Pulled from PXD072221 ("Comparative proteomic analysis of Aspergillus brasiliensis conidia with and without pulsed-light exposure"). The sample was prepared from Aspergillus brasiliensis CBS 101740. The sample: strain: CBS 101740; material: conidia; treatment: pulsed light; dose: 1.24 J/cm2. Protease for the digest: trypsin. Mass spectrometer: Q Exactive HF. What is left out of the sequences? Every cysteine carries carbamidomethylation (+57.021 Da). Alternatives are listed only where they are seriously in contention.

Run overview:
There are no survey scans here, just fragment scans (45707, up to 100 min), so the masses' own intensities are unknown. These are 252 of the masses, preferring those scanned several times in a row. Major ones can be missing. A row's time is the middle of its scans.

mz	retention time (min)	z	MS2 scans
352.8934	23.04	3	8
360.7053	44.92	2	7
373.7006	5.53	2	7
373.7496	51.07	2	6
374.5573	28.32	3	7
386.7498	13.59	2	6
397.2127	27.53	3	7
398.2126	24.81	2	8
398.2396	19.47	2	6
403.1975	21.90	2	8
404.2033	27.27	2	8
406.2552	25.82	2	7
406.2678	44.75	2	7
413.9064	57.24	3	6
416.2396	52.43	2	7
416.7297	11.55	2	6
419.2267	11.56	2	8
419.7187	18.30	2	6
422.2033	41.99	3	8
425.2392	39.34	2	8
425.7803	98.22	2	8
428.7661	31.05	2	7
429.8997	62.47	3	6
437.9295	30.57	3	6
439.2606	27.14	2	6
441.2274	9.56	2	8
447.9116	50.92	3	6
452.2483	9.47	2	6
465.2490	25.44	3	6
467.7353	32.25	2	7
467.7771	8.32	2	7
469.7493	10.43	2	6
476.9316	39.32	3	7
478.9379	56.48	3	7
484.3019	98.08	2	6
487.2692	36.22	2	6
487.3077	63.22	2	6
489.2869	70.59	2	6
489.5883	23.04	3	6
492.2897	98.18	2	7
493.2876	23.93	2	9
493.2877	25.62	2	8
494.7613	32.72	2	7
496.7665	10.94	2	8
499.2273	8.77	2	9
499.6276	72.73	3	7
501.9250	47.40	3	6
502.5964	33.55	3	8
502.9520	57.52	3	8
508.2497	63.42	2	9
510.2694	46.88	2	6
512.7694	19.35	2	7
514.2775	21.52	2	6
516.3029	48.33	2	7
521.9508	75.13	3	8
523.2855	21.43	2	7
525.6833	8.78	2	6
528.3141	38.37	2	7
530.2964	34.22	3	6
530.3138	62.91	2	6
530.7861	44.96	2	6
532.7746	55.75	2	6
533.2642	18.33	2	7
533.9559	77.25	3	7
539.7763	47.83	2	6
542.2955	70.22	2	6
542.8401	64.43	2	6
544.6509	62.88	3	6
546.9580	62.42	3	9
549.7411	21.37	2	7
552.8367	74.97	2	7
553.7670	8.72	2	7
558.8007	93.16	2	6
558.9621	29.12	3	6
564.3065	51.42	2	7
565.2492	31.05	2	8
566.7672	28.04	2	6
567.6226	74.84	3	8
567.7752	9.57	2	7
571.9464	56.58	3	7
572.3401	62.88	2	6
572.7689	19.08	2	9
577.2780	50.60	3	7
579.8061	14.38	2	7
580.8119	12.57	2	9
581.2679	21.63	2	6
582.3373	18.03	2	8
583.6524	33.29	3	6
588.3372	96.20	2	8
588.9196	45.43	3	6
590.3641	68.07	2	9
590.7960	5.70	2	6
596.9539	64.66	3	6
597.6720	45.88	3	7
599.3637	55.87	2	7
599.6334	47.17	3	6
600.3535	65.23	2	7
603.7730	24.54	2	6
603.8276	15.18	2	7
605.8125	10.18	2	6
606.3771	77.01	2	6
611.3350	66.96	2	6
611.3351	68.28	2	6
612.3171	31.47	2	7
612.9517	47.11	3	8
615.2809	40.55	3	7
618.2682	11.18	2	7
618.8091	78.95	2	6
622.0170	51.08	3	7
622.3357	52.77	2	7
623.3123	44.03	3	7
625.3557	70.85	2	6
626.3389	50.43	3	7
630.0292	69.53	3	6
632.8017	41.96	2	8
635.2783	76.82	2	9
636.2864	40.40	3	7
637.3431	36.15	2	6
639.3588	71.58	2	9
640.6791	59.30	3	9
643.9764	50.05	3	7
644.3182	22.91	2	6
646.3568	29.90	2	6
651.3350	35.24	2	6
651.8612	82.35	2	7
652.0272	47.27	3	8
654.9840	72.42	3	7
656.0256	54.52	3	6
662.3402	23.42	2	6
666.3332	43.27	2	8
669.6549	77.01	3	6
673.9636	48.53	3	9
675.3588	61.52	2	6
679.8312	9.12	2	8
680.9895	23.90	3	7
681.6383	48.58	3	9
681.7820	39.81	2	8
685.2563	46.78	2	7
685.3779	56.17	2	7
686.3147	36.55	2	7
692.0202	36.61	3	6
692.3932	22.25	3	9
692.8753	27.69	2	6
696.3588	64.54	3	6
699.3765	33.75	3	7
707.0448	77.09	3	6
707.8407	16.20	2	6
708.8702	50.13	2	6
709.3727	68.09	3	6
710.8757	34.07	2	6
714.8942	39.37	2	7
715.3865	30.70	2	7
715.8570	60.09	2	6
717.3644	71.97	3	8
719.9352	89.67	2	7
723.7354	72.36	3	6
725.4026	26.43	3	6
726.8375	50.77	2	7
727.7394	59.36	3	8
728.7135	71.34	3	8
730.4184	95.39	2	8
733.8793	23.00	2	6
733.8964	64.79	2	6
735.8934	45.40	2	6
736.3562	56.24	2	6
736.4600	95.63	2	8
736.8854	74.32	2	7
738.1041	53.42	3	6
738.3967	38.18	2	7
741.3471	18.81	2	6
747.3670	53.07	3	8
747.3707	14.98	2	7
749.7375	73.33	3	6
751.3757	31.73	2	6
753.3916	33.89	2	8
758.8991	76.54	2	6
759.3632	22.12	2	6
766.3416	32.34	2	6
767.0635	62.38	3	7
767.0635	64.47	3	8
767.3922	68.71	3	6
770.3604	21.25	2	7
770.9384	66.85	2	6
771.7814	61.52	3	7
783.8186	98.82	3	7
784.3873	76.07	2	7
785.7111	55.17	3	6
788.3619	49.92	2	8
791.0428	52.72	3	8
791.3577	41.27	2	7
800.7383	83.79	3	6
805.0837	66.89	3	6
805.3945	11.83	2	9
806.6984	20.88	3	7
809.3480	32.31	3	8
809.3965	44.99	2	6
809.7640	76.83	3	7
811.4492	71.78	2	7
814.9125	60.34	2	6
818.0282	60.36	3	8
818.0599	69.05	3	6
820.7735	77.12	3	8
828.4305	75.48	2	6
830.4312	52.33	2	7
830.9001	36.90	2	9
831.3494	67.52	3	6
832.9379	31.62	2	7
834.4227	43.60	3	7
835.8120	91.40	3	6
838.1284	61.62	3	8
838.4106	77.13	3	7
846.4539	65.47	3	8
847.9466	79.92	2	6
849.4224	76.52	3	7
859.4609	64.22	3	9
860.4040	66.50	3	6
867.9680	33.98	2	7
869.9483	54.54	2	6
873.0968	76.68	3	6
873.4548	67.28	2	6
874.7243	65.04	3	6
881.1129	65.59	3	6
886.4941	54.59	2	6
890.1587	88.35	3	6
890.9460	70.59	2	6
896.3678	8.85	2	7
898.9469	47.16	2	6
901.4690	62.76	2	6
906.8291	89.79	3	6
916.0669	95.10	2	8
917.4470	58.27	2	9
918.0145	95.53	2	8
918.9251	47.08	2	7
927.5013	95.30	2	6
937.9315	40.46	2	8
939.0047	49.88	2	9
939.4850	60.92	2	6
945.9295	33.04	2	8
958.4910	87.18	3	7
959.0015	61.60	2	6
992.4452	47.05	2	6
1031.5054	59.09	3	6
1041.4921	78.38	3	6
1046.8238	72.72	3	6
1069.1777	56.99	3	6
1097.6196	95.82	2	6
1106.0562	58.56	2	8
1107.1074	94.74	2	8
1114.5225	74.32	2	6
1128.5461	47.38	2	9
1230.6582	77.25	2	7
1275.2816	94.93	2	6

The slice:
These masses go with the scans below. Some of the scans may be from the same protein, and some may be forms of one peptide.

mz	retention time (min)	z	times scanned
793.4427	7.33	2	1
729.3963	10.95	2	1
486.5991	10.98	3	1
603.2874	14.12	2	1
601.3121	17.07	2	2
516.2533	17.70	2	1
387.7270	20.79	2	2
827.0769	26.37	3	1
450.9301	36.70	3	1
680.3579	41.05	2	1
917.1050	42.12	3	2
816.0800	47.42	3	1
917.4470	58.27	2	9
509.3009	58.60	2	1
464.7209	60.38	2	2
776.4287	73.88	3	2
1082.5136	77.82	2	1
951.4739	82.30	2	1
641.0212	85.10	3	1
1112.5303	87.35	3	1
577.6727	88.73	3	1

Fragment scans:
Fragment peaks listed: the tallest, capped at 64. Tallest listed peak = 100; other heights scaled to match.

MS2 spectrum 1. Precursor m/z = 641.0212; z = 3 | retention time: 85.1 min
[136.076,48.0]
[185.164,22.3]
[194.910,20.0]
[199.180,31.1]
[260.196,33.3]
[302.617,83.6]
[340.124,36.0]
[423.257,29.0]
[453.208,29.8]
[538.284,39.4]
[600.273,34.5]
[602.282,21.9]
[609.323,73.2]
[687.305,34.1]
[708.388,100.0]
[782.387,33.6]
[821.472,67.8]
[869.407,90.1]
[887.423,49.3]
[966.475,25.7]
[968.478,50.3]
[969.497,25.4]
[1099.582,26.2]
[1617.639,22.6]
Peak assignments: nothing assigned
Sequences that fit: none found

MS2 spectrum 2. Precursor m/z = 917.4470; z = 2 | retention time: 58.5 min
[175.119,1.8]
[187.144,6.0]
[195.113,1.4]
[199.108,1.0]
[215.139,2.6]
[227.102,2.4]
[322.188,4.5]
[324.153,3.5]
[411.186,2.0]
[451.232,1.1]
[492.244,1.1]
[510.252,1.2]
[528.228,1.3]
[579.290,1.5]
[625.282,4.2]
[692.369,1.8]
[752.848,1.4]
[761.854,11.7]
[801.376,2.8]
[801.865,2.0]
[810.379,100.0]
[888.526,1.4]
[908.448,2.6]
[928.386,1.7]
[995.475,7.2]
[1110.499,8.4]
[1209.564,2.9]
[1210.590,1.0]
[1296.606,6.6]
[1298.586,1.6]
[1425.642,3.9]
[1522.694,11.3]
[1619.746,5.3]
Peak assignments: 175.119 is y1, 492.244 is y4, 1209.564 is y10, 1296.606 is y11, 908.448 is prec-H2O^2+
Sequences that fit:
1) RYAFSTDRFPTESTR 75%
From: Uncharacterized protein (ASPBRDRAFT_127801, A0A1L9UGT2), if the peptide is right

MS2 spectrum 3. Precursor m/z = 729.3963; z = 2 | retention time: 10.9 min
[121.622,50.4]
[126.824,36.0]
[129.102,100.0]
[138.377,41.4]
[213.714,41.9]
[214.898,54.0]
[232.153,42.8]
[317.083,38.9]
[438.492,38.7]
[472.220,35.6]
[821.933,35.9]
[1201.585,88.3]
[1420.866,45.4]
Peak assignments: 1201.585 is y11, 129.102 is y1-H2O
Sequences that fit:
1) KKPEEVVAVEDSK 60%
From: HAD superfamily hydrolase (ASPBRDRAFT_78135, A0A1L9U8F8), if the peptide is right

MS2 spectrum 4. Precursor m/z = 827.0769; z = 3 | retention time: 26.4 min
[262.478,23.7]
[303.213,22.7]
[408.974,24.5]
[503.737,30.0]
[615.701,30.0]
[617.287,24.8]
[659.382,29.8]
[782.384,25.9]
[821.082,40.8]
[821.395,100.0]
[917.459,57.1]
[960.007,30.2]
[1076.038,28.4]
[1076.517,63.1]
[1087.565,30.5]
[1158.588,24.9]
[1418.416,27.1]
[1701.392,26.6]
Peak assignments: 303.213 is y2, 659.382 is y6, 917.459 is y8, 1087.565 is y10, 1076.038 is y20^2+, 503.737 is b9-H2O^2+, 617.287 is b11-NH3^2+, 821.082 is prec-H2O^3+, 821.395 is prec-NH3^3+
Sequences that fit:
1) QSISEAHRDPEAAGIEEAVGEKR 60%
From: AMP-activated protein kinase glycogen-binding domain-containing protein (ASPBRDRAFT_583032, A0A1L9UJW4), if the peptide is right

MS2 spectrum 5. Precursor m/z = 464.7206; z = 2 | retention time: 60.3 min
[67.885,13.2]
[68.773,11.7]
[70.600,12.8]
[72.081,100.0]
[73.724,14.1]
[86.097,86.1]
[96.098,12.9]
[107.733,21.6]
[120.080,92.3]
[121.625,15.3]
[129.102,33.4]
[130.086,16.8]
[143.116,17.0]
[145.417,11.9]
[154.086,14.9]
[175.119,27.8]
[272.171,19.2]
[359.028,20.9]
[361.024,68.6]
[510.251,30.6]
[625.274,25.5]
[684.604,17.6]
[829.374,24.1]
Peak assignments: 175.119 is y1, 510.251 is y4, 625.274 is y5, 829.374 is y7, 129.102 is a2, 72.081 is imm. V, 120.080 is imm. F
Sequences that fit:
1) VGFDMFGR 98%
From: Eukaryotic translation initiation factor 3 subunit K (ASPBRDRAFT_196149, A0A1L9UJZ5)

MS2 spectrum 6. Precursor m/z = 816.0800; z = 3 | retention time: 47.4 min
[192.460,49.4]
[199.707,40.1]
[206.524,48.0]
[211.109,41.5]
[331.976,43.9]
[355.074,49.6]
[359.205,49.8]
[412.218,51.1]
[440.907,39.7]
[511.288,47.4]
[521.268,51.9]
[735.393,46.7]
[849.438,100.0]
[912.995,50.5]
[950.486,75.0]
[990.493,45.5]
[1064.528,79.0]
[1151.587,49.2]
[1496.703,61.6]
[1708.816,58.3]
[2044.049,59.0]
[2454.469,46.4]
Peak assignments: 521.268 is y5, 735.393 is y7, 849.438 is y8, 1064.528 is y10, 1708.816 is y16, 950.486 is b9, 359.205 is y7-H2O^2+, 211.109 is b2-NH3, 412.218 is internal-PGEK, 511.288 is internal-PGEKV
Sequences that fit:
1) LNPGEKVPDPSTFNTNTISSTAR 90%
From: AMP-activated protein kinase glycogen-binding domain-containing protein (ASPBRDRAFT_583032, A0A1L9UJW4)

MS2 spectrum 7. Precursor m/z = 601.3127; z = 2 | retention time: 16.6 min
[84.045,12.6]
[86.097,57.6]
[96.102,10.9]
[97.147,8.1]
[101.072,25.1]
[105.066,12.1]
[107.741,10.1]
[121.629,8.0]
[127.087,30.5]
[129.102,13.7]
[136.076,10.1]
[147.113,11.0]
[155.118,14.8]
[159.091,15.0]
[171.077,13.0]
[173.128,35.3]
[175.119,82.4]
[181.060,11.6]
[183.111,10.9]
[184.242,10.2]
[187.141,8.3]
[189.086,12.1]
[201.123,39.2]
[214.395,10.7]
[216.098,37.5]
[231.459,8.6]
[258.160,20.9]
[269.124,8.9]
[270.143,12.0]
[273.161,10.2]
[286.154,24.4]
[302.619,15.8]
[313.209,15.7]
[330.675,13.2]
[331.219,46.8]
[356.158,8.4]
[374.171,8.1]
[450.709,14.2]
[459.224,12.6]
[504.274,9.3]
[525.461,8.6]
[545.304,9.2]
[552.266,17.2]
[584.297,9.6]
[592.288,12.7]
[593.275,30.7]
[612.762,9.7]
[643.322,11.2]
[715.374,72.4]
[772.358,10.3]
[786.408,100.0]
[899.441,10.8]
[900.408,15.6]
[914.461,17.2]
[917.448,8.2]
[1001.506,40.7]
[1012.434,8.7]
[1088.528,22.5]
Peak assignments: 175.119 is y1, 504.274 is y4, 715.374 is y6, 786.408 is y7, 914.461 is y8, 1001.506 is y9, 1088.528 is y10, 201.123 is b2, 286.154 is y2-H2O, 584.297 is y5-NH3, 183.111 is b2-H2O, 270.143 is b3-H2O, 173.128 is a2, 216.098 is internal-SQ, 84.045 is imm. E-H2O, 86.097 is imm. L/I, 101.072 is imm. Q
Sequences that fit:
1) LSSQANPSIER 99%
From: Boletus edulis lectin (ASPBRDRAFT_186446, A0A1L9U7X8)

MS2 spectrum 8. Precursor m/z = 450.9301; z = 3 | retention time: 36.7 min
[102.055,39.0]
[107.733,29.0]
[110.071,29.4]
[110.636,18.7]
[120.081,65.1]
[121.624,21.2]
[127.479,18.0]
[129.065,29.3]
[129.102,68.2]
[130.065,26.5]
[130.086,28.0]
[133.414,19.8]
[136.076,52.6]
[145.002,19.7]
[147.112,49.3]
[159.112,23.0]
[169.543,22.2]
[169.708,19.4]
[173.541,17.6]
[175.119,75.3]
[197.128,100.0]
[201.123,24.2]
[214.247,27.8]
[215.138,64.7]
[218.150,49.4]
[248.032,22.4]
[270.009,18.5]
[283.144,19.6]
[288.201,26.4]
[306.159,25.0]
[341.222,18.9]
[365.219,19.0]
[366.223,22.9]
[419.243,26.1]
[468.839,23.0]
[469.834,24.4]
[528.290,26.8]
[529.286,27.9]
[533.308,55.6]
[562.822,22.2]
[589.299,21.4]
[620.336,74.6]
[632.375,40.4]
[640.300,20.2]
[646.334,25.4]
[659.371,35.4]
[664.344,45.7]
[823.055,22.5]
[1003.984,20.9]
Peak assignments: 175.119 is y1, 288.201 is y2, 620.336 is y6, 533.308 is b5, 632.375 is b6, 366.223 is b7^2+, 136.076 is imm. Y
Sequences that fit:
1) KYGLAVVSSSALR 90%
From: HAD superfamily hydrolase (ASPBRDRAFT_78135, A0A1L9U8F8)

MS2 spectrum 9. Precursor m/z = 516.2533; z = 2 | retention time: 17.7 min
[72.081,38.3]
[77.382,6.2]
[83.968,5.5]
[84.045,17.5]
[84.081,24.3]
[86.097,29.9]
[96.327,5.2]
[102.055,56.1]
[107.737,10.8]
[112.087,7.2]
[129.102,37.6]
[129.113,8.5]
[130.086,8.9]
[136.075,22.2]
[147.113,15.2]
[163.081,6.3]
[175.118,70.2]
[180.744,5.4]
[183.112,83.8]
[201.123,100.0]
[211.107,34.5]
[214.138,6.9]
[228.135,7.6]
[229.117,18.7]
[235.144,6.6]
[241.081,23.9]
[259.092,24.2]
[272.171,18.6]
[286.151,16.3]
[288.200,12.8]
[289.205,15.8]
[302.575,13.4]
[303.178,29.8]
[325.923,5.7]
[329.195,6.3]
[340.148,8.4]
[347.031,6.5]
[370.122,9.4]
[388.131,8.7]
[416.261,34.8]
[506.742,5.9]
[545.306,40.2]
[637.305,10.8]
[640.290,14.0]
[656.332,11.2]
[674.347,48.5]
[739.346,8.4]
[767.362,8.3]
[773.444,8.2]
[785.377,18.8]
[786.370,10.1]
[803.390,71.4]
Peak assignments: 175.118 is y1, 303.178 is y2, 416.261 is y3, 545.306 is y4, 674.347 is y5, 803.390 is y6, 229.117 is b2, 286.151 is y2-NH3, 656.332 is y5-H2O, 785.377 is y6-H2O, 786.370 is y6-NH3, 211.107 is b2-H2O, 340.148 is b3-H2O, 102.055 is a1, 201.123 is a2, 241.081 is internal-EE-H2O, 259.092 is internal-EE, 72.081 is imm. V, 84.045 is imm. E-H2O, 86.097 is imm. L/I, 112.087 is imm. R-NH3, 129.113 is imm. R
Sequences that fit:
1) EVEEELQR 99%
From: AMP-activated protein kinase glycogen-binding domain-containing protein (ASPBRDRAFT_583032, A0A1L9UJW4)

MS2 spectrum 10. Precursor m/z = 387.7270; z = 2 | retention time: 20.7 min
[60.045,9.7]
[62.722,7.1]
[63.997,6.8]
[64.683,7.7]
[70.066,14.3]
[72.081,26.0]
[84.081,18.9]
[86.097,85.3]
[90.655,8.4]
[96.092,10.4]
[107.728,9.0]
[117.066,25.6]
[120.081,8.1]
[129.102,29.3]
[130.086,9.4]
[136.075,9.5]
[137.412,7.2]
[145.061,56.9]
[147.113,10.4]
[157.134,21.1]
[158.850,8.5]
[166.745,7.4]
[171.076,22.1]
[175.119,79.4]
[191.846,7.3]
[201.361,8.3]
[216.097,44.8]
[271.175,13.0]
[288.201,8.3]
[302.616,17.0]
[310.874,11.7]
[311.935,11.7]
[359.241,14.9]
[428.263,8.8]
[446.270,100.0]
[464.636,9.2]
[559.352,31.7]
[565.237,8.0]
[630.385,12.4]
Peak assignments: 175.119 is y1, 288.201 is y2, 359.241 is y3, 446.270 is y4, 559.352 is y5, 630.385 is y6, 145.061 is b2, 216.097 is b3, 271.175 is y2-NH3, 428.263 is y4-H2O, 60.045 is a1, 117.066 is a2, 86.097 is imm. L/I
Sequences that fit:
1) SGALSAIR 99%
From: HAD superfamily hydrolase (ASPBRDRAFT_78135, A0A1L9U8F8)

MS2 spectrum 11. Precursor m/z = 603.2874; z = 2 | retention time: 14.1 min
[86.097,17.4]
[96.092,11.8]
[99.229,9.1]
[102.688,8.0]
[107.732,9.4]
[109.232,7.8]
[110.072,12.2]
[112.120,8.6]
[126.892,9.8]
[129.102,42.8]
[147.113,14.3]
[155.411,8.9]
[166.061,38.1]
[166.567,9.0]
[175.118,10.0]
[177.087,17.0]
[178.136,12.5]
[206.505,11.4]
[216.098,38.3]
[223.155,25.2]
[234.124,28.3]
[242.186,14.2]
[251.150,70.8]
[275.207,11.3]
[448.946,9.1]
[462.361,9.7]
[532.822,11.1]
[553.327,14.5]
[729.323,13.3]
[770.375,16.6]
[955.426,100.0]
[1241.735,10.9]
Peak assignments: 175.118 is y1, 729.323 is y6, 955.426 is y8, 251.150 is b2, 223.155 is a2, 86.097 is imm. L/I, 110.072 is imm. H
Sequences that fit:
1) LHPEYYNGGR 55%
From: Boletus edulis lectin (ASPBRDRAFT_186446, A0A1L9U7X8), if the peptide is right

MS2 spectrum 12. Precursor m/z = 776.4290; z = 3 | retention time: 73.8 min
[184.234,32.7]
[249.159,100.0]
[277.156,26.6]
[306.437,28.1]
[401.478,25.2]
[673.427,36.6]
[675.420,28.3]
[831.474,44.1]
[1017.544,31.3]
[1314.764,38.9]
Peak assignments: 673.427 is y6, 1314.764 is y12, 831.474 is y15^2+, 277.156 is b2, 1017.544 is y18-NH3^2+, 249.159 is a2
Sequences that fit:
1) LYQFNPHLLQAETVTNVLVK 60%
From: Eukaryotic translation initiation factor 3 subunit K (ASPBRDRAFT_196149, A0A1L9UJZ5), if the peptide is right

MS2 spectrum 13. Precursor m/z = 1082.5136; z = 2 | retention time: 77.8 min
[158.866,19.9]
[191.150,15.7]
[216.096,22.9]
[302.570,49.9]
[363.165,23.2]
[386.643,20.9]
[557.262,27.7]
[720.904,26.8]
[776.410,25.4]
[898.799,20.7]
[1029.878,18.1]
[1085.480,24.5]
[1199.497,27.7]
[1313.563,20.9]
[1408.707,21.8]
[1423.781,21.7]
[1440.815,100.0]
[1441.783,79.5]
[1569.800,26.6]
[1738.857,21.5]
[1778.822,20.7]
Peak assignments: nothing assigned
Sequences that fit: none found

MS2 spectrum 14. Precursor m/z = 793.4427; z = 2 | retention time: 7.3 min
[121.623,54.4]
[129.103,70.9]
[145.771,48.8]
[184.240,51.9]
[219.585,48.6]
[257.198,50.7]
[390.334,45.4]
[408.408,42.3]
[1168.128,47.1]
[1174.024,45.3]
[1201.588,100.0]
Peak assignments: 1201.588 is y11, 257.198 is b2, 129.103 is y1-H2O
Sequences that fit:
1) KKKPEEVVAVEDSK 60%
From: HAD superfamily hydrolase (ASPBRDRAFT_78135, A0A1L9U8F8), if the peptide is right

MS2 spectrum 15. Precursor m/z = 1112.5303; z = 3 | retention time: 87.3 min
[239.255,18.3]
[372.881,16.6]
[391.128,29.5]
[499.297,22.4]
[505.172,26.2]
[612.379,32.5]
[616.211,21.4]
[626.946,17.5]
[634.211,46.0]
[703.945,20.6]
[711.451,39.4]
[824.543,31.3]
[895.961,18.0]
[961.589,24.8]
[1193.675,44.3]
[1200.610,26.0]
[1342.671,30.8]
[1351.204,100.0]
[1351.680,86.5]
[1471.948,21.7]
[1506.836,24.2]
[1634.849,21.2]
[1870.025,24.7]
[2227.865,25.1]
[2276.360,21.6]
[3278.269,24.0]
Peak assignments: nothing assigned
Sequences that fit: unassigned

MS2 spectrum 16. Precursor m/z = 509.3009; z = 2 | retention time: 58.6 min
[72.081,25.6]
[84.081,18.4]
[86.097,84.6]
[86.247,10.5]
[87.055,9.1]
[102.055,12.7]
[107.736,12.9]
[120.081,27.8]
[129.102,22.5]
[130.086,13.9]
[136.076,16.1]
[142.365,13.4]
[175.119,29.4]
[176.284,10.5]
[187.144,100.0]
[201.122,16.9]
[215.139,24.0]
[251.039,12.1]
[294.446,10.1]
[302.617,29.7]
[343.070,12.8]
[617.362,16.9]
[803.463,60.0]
Peak assignments: 175.119 is y1, 617.362 is y5, 803.463 is y7, 215.139 is b2, 187.144 is a2, 201.122 is internal-LS, 72.081 is imm. V, 86.097 is imm. L/I
Sequences that fit:
1) TLSVDTLLR 90%
From: DUF1688 domain-containing protein (ASPBRDRAFT_45153, A0A1L9UDY0)

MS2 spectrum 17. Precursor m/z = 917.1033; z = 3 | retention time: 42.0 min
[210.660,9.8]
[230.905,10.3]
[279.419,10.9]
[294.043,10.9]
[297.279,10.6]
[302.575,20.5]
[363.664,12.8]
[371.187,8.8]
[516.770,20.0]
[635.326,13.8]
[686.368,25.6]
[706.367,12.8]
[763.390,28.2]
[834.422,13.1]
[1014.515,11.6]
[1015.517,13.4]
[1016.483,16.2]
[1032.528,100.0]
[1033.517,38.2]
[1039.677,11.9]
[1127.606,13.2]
Peak assignments: 635.326 is y7, 706.367 is y8, 763.390 is y9, 834.422 is y10, 1032.528 is y12, 516.770 is y12^2+, 1016.483 is b11, 1014.515 is y12-H2O, 1015.517 is y12-NH3
Sequences that fit:
1) TVDSGVESGIAPEDTTSAPTAGATGASATK 60%
From: AMP-activated protein kinase glycogen-binding domain-containing protein (ASPBRDRAFT_583032, A0A1L9UJW4), if the peptide is right

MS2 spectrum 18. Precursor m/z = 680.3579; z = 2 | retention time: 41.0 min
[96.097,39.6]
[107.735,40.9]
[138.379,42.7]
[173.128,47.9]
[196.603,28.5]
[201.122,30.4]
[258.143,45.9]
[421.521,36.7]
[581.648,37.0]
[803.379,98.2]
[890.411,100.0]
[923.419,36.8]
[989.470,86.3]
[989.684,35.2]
Peak assignments: 803.379 is y7, 890.411 is y8, 989.470 is y9, 201.122 is b2, 258.143 is b3, 173.128 is a2
Sequences that fit:
1) SLGLVSPNGTVCR 90%
From: Cupin type-2 domain-containing protein (ASPBRDRAFT_134530, A0A1L9U889)

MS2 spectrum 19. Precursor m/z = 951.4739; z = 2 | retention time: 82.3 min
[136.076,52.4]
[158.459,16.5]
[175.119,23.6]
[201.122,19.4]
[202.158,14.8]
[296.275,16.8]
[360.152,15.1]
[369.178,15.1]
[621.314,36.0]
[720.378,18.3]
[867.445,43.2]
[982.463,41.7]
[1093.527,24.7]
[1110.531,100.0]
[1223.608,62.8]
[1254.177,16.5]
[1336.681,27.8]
Peak assignments: 175.119 is y1, 621.314 is y5, 720.378 is y6, 867.445 is y7, 982.463 is y8, 1110.531 is y9, 1223.608 is y10, 1336.681 is y11, 136.076 is imm. Y
Sequences that fit:
1) YTGNQLIQDFVGQNFR at M+2 98%
From: HAD superfamily hydrolase (ASPBRDRAFT_78135, A0A1L9U8F8)

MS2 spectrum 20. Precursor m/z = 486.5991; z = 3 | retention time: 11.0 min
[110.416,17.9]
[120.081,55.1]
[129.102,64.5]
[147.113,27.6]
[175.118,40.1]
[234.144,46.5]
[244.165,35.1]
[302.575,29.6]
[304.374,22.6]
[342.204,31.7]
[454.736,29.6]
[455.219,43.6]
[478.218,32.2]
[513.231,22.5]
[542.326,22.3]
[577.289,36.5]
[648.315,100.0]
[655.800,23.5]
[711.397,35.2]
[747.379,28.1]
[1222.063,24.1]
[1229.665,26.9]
Peak assignments: 147.113 is y1, 234.144 is y2, 478.218 is y4, 577.289 is y5, 648.315 is y6, 747.379 is y7, 129.102 is b2^2+, 711.397 is b6
Sequences that fit:
1) KKPEEVVAVEDSK 99%
From: HAD superfamily hydrolase (ASPBRDRAFT_78135, A0A1L9U8F8)

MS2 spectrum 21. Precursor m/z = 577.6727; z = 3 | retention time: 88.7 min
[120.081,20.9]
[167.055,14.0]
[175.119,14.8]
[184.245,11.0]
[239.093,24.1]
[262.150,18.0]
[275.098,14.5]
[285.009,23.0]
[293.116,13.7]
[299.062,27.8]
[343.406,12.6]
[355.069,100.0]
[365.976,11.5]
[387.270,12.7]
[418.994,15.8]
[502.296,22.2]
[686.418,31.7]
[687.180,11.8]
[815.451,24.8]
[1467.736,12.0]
Peak assignments: 175.119 is y1, 387.270 is y3, 502.296 is y4, 686.418 is y6, 815.451 is y7, 120.081 is imm. F
Sequences that fit:
1) AFGTLILSIEALDVLR 90%
From: Uncharacterized protein (ASPBRDRAFT_54238, A0A1L9ULB1)

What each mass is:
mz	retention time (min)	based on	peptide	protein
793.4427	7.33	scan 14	KKKPEEVVAVEDSK (uncertain)	HAD superfamily hydrolase (A0A1L9U8F8), if the peptide is right
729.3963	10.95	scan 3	KKPEEVVAVEDSK (uncertain)	HAD superfamily hydrolase (A0A1L9U8F8), if the peptide is right
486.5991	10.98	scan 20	KKPEEVVAVEDSK	HAD superfamily hydrolase (A0A1L9U8F8)
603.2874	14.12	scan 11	LHPEYYNGGR (uncertain)	Boletus edulis lectin (A0A1L9U7X8), if the peptide is right
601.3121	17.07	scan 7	LSSQANPSIER	Boletus edulis lectin (A0A1L9U7X8)
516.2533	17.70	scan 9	EVEEELQR	AMP-activated protein kinase glycogen-binding domain-containing protein (A0A1L9UJW4)
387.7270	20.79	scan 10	SGALSAIR	HAD superfamily hydrolase (A0A1L9U8F8)
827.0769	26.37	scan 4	QSISEAHRDPEAAGIEEAVGEKR (uncertain)	AMP-activated protein kinase glycogen-binding domain-containing protein (A0A1L9UJW4), if the peptide is right
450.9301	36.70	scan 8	KYGLAVVSSSALR	HAD superfamily hydrolase (A0A1L9U8F8)
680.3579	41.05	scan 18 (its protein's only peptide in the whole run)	SLGLVSPNGTVCR	Cupin type-2 domain-containing protein (A0A1L9U889) (rests on one peptide)
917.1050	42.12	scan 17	TVDSGVESGIAPEDTTSAPTAGATGASATK (uncertain)	AMP-activated protein kinase glycogen-binding domain-containing protein (A0A1L9UJW4), if the peptide is right
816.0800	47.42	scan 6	LNPGEKVPDPSTFNTNTISSTAR	AMP-activated protein kinase glycogen-binding domain-containing protein (A0A1L9UJW4)
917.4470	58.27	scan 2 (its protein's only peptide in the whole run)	RYAFSTDRFPTESTR (uncertain)	Uncharacterized protein (A0A1L9UGT2), if the peptide is right (rests on one peptide)
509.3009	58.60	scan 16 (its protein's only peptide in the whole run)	TLSVDTLLR	DUF1688 domain-containing protein (A0A1L9UDY0) (rests on one peptide)
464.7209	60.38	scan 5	VGFDMFGR	Eukaryotic translation initiation factor 3 subunit K (A0A1L9UJZ5)
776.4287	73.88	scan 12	LYQFNPHLLQAETVTNVLVK (uncertain)	Eukaryotic translation initiation factor 3 subunit K (A0A1L9UJZ5), if the peptide is right
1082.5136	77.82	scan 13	unknown	-
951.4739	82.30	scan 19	YTGNQLIQDFVGQNFR at M+2	HAD superfamily hydrolase (A0A1L9U8F8)
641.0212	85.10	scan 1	unknown	-
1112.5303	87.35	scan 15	unknown	-
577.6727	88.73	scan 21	AFGTLILSIEALDVLR	Uncharacterized protein (A0A1L9ULB1)

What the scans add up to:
- Scans 6 and 9: 2 peptides of AMP-activated protein kinase glycogen-binding domain-containing protein (ASPBRDRAFT_583032, A0A1L9UJW4). These scans cover residues 193-215 and 448-455 of its 667 residues. Scans 4 and 17 may belong here too.
- Scans 8, 10, 19 and 20: 4 peptides of HAD superfamily hydrolase (ASPBRDRAFT_78135, A0A1L9U8F8). These scans cover residues 43-58, 114-126 and 174-194 of its 244 residues. Scans 3 and 14 may belong here too.